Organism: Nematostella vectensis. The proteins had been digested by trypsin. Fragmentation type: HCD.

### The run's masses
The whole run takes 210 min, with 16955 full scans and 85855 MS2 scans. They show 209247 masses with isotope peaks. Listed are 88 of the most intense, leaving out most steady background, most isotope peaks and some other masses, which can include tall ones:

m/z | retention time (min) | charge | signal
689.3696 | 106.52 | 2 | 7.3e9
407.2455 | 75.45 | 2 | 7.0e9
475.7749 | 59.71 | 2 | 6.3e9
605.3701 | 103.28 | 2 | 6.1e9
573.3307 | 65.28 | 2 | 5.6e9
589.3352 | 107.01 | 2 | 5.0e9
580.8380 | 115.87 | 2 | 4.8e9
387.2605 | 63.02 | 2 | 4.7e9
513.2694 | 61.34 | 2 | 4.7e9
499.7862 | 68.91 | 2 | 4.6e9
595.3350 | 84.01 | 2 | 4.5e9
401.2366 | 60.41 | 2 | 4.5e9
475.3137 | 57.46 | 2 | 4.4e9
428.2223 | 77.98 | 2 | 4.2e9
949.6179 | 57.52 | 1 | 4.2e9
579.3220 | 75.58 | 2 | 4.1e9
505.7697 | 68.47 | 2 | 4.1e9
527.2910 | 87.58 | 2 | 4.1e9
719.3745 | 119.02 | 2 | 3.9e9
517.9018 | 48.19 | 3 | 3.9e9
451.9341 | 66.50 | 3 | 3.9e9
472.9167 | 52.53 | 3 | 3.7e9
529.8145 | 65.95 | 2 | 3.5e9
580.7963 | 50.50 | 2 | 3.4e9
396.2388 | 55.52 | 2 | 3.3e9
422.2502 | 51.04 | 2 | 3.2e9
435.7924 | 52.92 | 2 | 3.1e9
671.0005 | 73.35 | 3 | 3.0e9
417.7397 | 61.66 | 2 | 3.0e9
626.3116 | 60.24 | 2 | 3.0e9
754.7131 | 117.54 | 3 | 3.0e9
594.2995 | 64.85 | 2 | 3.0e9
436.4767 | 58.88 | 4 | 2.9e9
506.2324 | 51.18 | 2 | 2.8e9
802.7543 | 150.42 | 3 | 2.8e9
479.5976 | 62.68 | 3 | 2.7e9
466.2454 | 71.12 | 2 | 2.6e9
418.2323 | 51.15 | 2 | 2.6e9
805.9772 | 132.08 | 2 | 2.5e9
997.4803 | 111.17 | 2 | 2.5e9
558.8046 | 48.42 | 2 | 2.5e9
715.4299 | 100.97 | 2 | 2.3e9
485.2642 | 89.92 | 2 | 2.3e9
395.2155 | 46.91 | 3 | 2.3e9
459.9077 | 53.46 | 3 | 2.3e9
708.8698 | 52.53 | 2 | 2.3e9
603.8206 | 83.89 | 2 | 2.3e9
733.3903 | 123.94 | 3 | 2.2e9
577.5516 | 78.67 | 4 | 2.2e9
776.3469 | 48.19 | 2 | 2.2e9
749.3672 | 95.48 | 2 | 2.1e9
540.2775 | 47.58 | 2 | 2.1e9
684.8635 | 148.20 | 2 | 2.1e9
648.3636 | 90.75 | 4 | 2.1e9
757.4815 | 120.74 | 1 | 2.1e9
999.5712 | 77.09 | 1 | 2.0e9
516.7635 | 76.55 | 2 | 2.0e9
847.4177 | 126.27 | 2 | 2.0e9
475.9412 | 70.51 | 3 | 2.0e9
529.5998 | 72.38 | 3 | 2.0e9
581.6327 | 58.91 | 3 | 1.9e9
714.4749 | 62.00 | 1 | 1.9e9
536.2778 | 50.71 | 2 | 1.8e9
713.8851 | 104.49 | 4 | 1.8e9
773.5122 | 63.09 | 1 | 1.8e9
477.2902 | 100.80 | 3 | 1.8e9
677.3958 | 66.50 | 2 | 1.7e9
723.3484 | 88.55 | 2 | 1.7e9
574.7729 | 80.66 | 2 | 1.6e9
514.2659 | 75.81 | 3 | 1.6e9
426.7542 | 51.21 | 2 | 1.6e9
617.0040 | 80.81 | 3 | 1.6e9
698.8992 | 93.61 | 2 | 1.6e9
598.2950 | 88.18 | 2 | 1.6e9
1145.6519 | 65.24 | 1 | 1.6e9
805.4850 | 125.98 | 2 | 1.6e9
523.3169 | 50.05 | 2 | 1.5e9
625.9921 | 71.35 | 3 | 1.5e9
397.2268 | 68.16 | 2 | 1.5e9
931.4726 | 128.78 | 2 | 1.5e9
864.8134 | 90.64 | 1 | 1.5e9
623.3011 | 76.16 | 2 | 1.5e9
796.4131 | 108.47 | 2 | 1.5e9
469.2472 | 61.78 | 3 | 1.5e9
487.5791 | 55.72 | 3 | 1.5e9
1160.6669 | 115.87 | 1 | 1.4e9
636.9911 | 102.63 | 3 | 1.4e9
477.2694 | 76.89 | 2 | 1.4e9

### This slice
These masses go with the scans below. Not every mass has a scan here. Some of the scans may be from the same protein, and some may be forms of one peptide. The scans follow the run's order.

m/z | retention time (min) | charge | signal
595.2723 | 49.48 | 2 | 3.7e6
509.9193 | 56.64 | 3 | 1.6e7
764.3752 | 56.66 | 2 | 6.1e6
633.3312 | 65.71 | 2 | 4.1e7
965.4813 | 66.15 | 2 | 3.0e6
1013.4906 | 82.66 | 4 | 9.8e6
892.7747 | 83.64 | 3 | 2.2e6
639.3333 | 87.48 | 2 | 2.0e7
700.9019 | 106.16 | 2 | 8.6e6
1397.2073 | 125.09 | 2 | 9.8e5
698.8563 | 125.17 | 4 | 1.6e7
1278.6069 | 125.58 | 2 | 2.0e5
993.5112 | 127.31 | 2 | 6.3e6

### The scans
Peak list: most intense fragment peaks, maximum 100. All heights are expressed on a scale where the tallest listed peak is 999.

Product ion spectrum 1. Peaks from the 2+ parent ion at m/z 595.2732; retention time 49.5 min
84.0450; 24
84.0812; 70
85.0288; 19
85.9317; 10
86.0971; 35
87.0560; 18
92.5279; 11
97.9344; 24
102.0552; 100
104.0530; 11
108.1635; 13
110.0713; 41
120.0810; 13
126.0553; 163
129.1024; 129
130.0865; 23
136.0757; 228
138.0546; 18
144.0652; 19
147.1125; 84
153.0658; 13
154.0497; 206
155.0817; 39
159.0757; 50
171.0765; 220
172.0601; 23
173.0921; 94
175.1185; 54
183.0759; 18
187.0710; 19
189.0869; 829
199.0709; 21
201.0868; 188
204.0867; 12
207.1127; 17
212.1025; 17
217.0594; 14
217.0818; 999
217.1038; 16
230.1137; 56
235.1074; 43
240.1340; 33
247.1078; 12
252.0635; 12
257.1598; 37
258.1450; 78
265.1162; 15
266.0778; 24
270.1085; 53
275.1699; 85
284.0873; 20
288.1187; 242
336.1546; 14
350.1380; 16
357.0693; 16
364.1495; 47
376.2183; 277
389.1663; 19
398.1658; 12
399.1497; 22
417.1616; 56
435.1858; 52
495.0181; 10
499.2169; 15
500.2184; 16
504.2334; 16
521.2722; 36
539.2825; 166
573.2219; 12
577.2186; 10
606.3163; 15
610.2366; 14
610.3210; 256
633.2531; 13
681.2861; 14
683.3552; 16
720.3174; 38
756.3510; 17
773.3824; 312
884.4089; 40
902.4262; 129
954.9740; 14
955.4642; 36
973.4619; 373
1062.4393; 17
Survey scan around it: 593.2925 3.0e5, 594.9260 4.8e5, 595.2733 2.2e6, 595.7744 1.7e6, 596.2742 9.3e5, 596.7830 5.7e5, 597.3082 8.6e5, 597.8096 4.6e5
Leading candidate: SEAEYAYTQK (99%)
Ion assignments: y1 at 147.1125; y2 at 275.1699; y3 at 376.2183; y4 at 539.2825; y5 at 610.3210; y6 at 773.3824; y7 at 902.4262; y8 at 973.4619; b2 at 217.0818; b3 at 288.1187; b4 at 417.1616; y1-H2O at 129.1024; y1-NH3 at 130.0865; y2-H2O at 257.1598; y2-NH3 at 258.1450; y4-H2O at 521.2722; y6-NH3 at 756.3510; y7-H2O at 884.4089; b2-H2O at 199.0709; b3-H2O at 270.1085; b4-H2O at 399.1497; b6-H2O at 633.2531; a2 at 189.0869; a4 at 389.1663; int(EA-CO) at 173.0921; int(EA-H2O) at 183.0759; int(EA) at 201.0868; int(YA-CO) at 207.1127; int(TQ-H2O) at 212.1025; int(TQ) at 230.1137; int(YA) at 235.1074; int(YT-H2O) at 247.1078; int(YT) at 265.1162; int(AYT) at 336.1546; int(AEY) at 364.1495; int(AEYA) at 435.1858; int(YAYT) at 499.2169; imm. E-H2O at 84.0450; imm. K-NH3 at 84.0812; imm. E at 102.0552; imm. Y at 136.0757

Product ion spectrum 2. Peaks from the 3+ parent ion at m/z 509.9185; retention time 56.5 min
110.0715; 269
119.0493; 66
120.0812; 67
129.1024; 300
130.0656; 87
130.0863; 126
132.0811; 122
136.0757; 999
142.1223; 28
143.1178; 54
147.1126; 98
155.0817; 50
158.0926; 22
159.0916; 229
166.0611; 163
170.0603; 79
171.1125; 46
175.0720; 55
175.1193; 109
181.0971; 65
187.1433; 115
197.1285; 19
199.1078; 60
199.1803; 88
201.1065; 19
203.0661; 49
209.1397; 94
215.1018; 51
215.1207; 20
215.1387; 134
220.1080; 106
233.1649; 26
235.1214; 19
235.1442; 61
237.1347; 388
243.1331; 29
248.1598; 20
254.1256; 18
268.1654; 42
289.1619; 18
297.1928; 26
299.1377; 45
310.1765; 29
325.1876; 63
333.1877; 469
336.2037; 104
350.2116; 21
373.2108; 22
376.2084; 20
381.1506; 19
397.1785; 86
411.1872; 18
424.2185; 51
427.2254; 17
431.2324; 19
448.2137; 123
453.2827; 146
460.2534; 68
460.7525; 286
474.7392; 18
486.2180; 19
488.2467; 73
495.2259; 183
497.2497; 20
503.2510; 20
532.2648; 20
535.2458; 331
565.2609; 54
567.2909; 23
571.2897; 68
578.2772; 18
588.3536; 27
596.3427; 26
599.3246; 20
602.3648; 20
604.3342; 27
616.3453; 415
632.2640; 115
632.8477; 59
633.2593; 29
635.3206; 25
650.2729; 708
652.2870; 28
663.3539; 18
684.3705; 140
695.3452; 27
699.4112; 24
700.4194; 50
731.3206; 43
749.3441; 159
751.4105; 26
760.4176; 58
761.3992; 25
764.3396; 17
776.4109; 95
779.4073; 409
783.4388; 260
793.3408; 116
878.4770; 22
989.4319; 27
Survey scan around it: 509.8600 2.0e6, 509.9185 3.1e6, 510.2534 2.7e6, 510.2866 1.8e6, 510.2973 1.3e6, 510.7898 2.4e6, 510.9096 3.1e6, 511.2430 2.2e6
Leading candidate: KGPGLYYVDSDGTR (99%)
Ion assignments: y1 at 175.1193; y3 at 333.1877; y4 at 448.2137; y5 at 535.2458; y6 at 650.2729; y7 at 749.3441; b5 at 453.2827; b6 at 616.3453; b7 at 779.4073; b8 at 878.4770; b9++ at 497.2497; y1-NH3 at 158.0926; y6-H2O at 632.2640; b7-H2O at 761.3992; b8-NH3++ at 431.2324; b9-H2O++ at 488.2467; a6 at 588.3536; a7 at 751.4105; int(GL-CO) at 143.1178; int(GP) at 155.0817; int(GL) at 171.1125; int(DS-CO) at 175.0720; int(DS) at 203.0661; int(VD) at 215.1018; int(PGL) at 268.1654; int(GPGL) at 325.1876; imm. Y at 136.0757

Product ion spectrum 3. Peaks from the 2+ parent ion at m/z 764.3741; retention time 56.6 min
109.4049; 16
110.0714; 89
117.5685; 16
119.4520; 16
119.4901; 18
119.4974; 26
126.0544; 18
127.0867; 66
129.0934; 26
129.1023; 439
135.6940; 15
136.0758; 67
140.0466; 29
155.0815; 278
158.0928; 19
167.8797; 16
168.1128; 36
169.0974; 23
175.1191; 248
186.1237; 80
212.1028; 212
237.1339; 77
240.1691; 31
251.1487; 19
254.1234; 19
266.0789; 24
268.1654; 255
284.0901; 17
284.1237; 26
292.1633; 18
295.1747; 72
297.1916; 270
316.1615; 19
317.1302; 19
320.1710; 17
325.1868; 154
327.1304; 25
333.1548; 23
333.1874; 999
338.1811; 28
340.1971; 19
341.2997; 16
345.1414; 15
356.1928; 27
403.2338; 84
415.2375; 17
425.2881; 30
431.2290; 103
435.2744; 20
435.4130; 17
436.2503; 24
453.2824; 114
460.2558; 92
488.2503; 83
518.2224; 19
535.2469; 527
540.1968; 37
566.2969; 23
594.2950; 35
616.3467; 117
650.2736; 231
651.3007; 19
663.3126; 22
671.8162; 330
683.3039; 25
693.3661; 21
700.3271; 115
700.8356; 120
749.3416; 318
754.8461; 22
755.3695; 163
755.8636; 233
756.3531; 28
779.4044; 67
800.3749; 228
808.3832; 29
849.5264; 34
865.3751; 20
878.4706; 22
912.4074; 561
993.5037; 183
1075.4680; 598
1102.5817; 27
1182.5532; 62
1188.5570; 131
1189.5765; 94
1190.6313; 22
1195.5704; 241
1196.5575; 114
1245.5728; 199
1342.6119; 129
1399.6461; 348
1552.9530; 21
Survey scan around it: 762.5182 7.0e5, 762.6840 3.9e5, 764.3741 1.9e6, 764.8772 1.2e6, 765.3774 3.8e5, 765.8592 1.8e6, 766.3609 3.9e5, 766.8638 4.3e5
The same neutral mass as scan 2, in a different charge state and at about the same time. The peaks in common include that scan's b6, b7, b8, y1, y3, y5, y6 and y7.
Leading candidate: KGPGLYYVDSDGTR (99%)
Ion assignments: y1 at 175.1191; y3 at 333.1874; y5 at 535.2469; y6 at 650.2736; y7 at 749.3416; y8 at 912.4074; y9 at 1075.4680; y10 at 1188.5570; y11 at 1245.5728; y12++ at 671.8162; y13 at 1399.6461; y13++ at 700.3271; b2 at 186.1237; b4 at 340.1971; b5 at 453.2824; b6 at 616.3467; b7 at 779.4044; b8 at 878.4706; b9 at 993.5037; b11 at 1195.5704; y1-NH3 at 158.0928; y3-NH3 at 316.1615; y5-NH3 at 518.2224; b2-H2O at 168.1128; b2-NH3 at 169.0974; b5-H2O at 435.2744; b5-NH3 at 436.2503; b8-NH3++ at 431.2290; b9-H2O++ at 488.2503; a5 at 425.2881; parent-H2O++ at 755.3695; parent-NH3++ at 755.8636; int(GP-CO) at 127.0867; int(GP) at 155.0815; int(GPG) at 212.1028; int(PGL) at 268.1654; int(GPGL) at 325.1868; int(PGLYY) at 594.2950; imm. Y at 136.0758

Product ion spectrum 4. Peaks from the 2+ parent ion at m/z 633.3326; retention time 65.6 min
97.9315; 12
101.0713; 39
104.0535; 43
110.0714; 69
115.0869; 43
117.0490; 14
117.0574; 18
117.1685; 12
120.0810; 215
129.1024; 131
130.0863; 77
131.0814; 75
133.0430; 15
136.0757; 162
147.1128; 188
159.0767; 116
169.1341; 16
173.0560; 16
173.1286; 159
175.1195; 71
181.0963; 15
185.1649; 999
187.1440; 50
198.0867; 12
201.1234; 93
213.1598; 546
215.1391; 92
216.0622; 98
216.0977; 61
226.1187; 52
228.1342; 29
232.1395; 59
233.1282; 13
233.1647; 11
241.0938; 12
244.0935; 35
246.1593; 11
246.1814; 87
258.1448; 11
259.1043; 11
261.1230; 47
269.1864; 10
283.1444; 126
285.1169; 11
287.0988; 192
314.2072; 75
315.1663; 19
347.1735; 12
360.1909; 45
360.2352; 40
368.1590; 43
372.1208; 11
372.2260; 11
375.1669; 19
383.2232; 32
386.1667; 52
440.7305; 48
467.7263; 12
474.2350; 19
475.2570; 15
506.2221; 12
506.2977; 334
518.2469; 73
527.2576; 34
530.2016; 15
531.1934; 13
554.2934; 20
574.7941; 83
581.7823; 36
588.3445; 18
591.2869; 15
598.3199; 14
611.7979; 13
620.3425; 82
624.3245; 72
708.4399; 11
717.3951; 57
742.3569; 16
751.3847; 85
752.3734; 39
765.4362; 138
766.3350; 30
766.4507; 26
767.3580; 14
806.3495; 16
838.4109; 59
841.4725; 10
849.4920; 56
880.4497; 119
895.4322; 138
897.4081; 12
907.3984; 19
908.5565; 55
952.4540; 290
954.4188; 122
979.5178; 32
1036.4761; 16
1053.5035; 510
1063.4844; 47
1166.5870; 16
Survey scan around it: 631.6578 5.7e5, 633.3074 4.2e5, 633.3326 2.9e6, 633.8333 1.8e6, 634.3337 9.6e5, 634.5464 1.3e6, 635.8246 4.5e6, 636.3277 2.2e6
Leading candidate: VLTGGSMNPYVK (99%)
Ion assignments: y1 at 147.1128; y2 at 246.1814; y4 at 506.2977; y5 at 620.3425; y6 at 751.3847; y7 at 838.4109; y8 at 895.4322; y9 at 952.4540; y10 at 1053.5035; y10++ at 527.2576; y11 at 1166.5870; b2 at 213.1598; b3 at 314.2072; y1-H2O at 129.1024; y1-NH3 at 130.0863; y9-H2O++ at 467.7263; y10-NH3 at 1036.4761; y10-H2O++ at 518.2469; y11-H2O++ at 574.7941; b8-H2O at 742.3569; a2 at 185.1649; parent-H2O++ at 624.3245; int(TG-CO) at 131.0814; int(TG) at 159.0767; int(LT-CO) at 187.1440; int(TGG-H2O) at 198.0867; int(LT) at 215.1391; int(TGG) at 216.0977; int(PY-CO) at 233.1282; int(PY) at 261.1230; int(PYV) at 360.1909; int(NPY) at 375.1669; int(NPYV) at 474.2350; imm. M at 104.0535; imm. Y at 136.0757

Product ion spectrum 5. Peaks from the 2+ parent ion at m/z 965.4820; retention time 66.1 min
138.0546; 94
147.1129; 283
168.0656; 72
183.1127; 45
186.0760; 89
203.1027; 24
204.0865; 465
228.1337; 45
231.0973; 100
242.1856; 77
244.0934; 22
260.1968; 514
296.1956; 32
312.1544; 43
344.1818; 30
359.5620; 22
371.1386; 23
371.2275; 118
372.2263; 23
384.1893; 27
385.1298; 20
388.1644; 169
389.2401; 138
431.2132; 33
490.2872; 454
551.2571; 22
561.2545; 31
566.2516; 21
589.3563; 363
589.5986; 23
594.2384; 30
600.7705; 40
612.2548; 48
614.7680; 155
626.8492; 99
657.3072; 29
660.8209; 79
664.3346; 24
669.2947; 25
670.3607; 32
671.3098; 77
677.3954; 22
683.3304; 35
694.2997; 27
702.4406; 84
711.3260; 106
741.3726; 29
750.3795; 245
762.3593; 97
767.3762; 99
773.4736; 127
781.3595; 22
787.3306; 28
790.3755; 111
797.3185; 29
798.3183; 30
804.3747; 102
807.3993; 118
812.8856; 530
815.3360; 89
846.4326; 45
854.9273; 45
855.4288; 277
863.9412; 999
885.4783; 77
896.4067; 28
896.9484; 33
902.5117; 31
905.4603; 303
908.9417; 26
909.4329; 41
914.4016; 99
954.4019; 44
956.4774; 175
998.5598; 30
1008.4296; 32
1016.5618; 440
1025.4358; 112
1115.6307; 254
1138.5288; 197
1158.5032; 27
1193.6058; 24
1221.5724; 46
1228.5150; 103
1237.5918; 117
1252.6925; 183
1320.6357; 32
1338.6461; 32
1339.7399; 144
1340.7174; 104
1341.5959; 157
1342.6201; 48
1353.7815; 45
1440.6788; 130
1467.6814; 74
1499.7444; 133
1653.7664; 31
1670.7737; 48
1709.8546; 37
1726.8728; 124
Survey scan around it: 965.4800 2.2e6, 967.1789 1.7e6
Leading candidate: unidentified

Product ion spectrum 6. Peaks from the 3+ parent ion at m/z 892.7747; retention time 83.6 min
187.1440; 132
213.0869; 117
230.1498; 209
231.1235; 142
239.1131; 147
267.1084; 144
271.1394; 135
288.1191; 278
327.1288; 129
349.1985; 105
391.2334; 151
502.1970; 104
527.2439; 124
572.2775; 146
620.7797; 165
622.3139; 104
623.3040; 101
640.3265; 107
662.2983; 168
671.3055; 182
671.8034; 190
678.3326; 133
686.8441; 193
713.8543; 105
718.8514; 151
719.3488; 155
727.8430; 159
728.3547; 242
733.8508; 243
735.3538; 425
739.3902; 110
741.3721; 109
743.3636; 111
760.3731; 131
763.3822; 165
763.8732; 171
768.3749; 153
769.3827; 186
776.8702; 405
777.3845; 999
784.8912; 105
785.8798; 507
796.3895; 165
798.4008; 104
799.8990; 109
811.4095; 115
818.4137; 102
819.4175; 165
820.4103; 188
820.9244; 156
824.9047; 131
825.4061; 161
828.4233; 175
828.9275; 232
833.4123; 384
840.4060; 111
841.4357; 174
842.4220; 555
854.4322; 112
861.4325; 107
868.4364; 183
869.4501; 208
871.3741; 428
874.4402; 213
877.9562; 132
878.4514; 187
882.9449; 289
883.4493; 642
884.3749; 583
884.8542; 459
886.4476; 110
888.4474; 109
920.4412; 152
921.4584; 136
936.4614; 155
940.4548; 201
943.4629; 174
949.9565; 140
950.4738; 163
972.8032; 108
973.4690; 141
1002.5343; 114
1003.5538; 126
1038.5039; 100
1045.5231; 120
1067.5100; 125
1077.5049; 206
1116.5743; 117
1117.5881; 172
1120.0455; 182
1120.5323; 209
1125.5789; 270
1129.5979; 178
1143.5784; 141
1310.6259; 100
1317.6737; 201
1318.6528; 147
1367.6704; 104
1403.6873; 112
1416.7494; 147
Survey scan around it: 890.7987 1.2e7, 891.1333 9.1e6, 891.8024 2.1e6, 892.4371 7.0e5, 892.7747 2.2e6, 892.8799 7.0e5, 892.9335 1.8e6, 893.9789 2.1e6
Leading candidate: DKEAFDKC(cam)HIIGALHYPSSMLSR via the M+1 peak (80%) or another sequence or form (20%)
Ion assignments: y7 at 777.3845; y8 at 940.4548; y9 at 1077.5049; y12 at 1318.6528; y15++ at 841.4357; y16++ at 921.4584; y19++ at 1116.5743; b13++ at 743.3636; b14++ at 799.8990; b15++ at 868.4364; b16++ at 949.9565; y7-NH3 at 760.3731; y11-H2O++ at 622.3139; y20-NH3++ at 1143.5784; parent-H2O+++ at 886.4476

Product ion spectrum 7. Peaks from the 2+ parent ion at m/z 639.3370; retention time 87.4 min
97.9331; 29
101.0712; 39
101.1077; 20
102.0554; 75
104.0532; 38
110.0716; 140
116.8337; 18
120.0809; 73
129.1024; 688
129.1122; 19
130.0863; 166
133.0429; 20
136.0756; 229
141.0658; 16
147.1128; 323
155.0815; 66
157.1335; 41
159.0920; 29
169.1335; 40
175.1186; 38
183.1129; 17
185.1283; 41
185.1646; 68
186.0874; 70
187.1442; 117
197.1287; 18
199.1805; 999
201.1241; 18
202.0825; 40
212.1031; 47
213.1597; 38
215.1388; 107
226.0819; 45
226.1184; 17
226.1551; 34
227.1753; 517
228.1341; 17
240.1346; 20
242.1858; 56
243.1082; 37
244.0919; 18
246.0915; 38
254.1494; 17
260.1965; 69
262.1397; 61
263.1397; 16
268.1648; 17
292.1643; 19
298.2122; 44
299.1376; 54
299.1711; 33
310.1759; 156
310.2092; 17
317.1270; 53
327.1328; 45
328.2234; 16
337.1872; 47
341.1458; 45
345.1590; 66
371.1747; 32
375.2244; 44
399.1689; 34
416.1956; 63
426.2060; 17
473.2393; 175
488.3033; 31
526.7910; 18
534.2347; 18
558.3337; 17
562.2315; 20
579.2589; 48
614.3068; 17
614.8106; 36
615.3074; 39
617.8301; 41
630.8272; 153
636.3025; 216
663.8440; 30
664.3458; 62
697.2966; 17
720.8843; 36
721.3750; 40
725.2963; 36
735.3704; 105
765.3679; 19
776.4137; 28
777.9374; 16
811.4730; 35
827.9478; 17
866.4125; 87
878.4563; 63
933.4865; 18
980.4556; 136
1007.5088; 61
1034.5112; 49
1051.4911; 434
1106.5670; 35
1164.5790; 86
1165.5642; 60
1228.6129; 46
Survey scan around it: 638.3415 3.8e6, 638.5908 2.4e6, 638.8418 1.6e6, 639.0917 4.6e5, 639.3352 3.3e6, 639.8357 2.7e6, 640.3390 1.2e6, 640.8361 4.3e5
Leading candidate: ILANMVYYYK (90%)
Ion assignments: y1 at 147.1128; y2 at 310.1759; y3 at 473.2393; y4 at 636.3025; y5 at 735.3704; y6 at 866.4125; y7 at 980.4556; y8 at 1051.4911; y9 at 1164.5790; b2 at 227.1753; b3 at 298.2122; y1-H2O at 129.1024; y1-NH3 at 130.0863; y2-H2O at 292.1643; a2 at 199.1805; int(LA-CO) at 157.1335; int(LA) at 185.1283; int(AN) at 186.0874; int(NM) at 246.0915; int(VY) at 263.1397; int(YY-CO) at 299.1376; int(LAN) at 299.1711; int(ANM) at 317.1270; int(YY) at 327.1328; int(NMV) at 345.1590; int(ANMV) at 416.1956; imm. K at 101.1077; imm. M at 104.0532; imm. Y at 136.0756

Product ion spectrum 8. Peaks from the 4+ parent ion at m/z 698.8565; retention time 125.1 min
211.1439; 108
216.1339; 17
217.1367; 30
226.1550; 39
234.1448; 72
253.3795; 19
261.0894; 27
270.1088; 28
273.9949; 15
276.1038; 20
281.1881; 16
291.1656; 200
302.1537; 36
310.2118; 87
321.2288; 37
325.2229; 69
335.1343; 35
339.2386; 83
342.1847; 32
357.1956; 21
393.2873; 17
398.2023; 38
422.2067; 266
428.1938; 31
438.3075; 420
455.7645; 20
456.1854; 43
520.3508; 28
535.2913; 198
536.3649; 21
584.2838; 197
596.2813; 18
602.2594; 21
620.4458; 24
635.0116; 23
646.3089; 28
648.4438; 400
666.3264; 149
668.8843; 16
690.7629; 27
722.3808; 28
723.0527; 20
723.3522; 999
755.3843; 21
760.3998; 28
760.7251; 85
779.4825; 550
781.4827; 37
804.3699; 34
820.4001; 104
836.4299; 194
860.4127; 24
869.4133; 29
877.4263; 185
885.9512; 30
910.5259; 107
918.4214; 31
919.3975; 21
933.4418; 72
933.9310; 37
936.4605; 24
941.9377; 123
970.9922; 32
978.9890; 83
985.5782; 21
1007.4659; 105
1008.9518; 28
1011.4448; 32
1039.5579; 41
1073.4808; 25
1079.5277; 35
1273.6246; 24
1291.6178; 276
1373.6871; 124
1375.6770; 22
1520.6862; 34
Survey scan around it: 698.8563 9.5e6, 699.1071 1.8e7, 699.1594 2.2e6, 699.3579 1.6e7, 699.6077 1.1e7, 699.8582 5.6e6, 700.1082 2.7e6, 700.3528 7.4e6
Leading candidate: KPIVPLMMENGYKPDGWLGMIMGSK (99%)
Ion assignments: y2 at 234.1448; y3 at 291.1656; y4 at 422.2067; y5 at 535.2913; y6 at 666.3264; y7 at 723.3522; y8 at 836.4299; y10 at 1079.5277; y12 at 1291.6178; y12++ at 646.3089; y15++ at 820.4001; y16++ at 877.4263; y17++ at 941.9377; y18++ at 1007.4659; b2 at 226.1550; b3 at 339.2386; b4 at 438.3075; b6 at 648.4438; b7 at 779.4825; b8 at 910.5259; b8++ at 455.7645; b9 at 1039.5579; b12 at 1373.6871; b16++ at 885.9512; b17++ at 978.9890; y2-H2O at 216.1339; y17-NH3++ at 933.4418; b3-H2O at 321.2288; b4-NH3++ at 211.1439; a6 at 620.4458; int(ME) at 261.0894; int(PDG) at 270.1088; int(LGM) at 302.1537; int(PIV) at 310.2118; int(NGY) at 335.1343; int(PLM) at 342.1847; int(KPDG) at 398.2023; int(PDGW) at 456.1854; int(PIVPL) at 520.3508

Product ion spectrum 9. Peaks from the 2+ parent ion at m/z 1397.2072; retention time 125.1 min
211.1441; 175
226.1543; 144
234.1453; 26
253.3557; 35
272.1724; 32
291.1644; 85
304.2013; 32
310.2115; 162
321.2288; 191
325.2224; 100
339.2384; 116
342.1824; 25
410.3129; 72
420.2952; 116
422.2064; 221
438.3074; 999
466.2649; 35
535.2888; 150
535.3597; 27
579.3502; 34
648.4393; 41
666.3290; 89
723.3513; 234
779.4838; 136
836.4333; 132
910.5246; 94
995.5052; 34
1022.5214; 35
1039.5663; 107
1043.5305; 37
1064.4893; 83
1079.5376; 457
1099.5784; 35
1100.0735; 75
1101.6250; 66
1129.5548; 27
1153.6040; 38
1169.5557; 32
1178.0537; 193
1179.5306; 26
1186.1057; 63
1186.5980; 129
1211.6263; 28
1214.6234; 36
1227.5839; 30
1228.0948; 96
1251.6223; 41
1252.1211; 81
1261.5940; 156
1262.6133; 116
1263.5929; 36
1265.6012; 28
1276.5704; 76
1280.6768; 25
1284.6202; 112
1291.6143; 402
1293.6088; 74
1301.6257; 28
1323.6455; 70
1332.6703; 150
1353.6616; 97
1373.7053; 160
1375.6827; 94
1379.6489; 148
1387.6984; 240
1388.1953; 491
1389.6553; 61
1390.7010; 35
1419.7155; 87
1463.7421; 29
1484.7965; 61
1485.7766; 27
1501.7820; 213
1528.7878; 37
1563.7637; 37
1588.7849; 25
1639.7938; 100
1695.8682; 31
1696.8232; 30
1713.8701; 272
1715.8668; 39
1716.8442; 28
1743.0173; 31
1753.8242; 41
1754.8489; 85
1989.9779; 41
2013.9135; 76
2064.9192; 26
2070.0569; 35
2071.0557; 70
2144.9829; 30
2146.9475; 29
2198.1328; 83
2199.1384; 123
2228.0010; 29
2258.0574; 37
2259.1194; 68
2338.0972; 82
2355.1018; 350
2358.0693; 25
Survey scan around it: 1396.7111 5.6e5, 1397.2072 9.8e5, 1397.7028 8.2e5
Leading candidate: KPIVPLMMENGYKPDGWLGMIMGSK via the M+1 peak (99%)
Ion assignments: y2 at 234.1453; y3 at 291.1644; y4 at 422.2064; y5 at 535.2888; y6 at 666.3290; y7 at 723.3513; y8 at 836.4333; y9 at 1022.5214; y10 at 1079.5376; y12 at 1291.6143; y13 at 1419.7155; y15 at 1639.7938; y16 at 1753.8242; y18 at 2013.9135; y19 at 2144.9829; y20 at 2258.0574; y21 at 2355.1018; y21++ at 1178.0537; y22++ at 1227.5839; y24++ at 1332.6703; b2 at 226.1543; b3 at 339.2384; b4 at 438.3074; b5 at 535.3597; b6 at 648.4393; b7 at 779.4838; b8 at 910.5246; b9 at 1039.5663; b10 at 1153.6040; b12 at 1373.7053; b13 at 1501.7820; b15 at 1713.8701; b18 at 2070.0569; b20++ at 1129.5548; b21++ at 1186.1057; b22++ at 1251.6223; b24++ at 1323.6455; y21-NH3 at 2338.0972; y21-NH3++ at 1169.5557; b3-H2O at 321.2288; b4-H2O at 420.2952; b15-H2O at 1695.8682; b15-NH3 at 1696.8232; a4 at 410.3129; parent-H2O++ at 1387.6984; parent-NH3++ at 1388.1953; int(PI) at 211.1441; int(PIV) at 310.2115; int(PLM) at 342.1824; b21++ 13C at 1186.5980; y22++ 13C at 1228.0948; b22++ 13C at 1252.1211; b18 13C at 2071.0557

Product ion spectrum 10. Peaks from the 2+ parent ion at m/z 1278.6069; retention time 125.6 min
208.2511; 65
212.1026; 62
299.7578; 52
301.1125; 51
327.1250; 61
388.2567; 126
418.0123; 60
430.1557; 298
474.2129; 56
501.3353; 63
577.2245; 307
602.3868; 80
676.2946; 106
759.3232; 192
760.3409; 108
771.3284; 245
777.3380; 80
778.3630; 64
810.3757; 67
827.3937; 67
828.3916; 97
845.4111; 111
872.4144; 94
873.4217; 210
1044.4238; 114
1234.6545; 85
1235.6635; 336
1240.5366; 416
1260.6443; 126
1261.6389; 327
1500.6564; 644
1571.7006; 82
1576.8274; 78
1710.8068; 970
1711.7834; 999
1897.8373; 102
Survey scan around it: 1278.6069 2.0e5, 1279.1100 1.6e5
Leading candidate: no reliable match

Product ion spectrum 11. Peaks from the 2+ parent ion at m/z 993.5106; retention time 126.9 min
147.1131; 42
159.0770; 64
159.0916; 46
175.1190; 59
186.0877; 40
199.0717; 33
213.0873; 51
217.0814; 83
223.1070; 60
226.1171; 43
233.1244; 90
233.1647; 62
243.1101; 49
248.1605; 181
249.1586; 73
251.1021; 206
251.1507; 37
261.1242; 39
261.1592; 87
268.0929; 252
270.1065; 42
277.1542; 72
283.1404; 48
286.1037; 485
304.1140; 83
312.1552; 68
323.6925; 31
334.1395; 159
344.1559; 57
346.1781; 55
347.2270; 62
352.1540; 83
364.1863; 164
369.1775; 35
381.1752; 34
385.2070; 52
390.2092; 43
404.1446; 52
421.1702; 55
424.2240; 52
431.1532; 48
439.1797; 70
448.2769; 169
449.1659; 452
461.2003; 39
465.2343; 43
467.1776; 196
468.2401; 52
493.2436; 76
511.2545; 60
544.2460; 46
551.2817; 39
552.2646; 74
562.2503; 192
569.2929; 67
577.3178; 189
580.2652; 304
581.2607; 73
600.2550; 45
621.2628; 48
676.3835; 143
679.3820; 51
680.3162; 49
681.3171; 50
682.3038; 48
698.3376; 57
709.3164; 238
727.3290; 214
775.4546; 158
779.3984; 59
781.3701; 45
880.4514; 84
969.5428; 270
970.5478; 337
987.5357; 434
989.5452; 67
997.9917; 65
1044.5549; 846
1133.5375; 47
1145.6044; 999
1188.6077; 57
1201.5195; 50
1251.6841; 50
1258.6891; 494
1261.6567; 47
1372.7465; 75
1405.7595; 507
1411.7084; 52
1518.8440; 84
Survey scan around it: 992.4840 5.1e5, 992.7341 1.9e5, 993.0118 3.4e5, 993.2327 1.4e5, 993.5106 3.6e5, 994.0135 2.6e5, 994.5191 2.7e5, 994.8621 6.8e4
Leading candidate: unassigned
Part of the spectrum fits: DTSYLFITGPDVVETVTK/2 at m/z 993.01, with y1 at 147.1131; b2 at 217.0814; y2 at 248.1605; b3 at 304.1140; y3 at 347.2270; y4 at 448.2769; b4 at 467.1776; y5 at 577.3178; b5 at 580.2652; y6 at 676.3835; b6 at 727.3290; y7 at 775.4546; y9 at 987.5357; y10 at 1044.5549; y11 at 1145.6044; y12 at 1258.6891; y13 at 1405.7595; y14 at 1518.8440

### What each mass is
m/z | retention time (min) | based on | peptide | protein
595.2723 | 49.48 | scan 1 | SEAEYAYTQK | TIR domain-containing protein (A7SRG5)
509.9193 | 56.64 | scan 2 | KGPGLYYVDSDGTR | Proteasome subunit beta (A7SQV3)
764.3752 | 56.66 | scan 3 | KGPGLYYVDSDGTR | Proteasome subunit beta (A7SQV3)
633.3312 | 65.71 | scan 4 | VLTGGSMNPYVK | alanine transaminase (A7T0S1)
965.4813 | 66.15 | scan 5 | no label | -
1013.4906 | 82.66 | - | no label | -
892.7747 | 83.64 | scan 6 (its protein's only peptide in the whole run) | DKEAFDKC(cam)HIIGALHYPSSMLSR via the M+1 peak (uncertain) | Rhodanese domain-containing protein (A7SJ76), if the peptide is right (rests on one peptide)
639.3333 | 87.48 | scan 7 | ILANMVYYYK | Proteasome subunit beta (A7SQV3)
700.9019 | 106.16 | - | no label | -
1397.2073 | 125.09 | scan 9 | KPIVPLMMENGYKPDGWLGMIMGSK via the M+1 peak | TIR domain-containing protein (A7SRG5)
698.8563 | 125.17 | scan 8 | KPIVPLMMENGYKPDGWLGMIMGSK | TIR domain-containing protein (A7SRG5)
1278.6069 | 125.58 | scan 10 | no label | -
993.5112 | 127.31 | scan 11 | no label | -

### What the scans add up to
- Scans 1, 8 and 9: 2 peptides of TIR domain-containing protein (NEMVEDRAFT_v1g128773, A7SRG5). These scans cover residues 35-69 of its 75 residues.
- Scans 2, 3 and 7: 2 peptides of Proteasome subunit beta (NEMVEDRAFT_v1g173323, A7SQV3). These scans cover residues 156-165 and 181-194 of its 279 residues.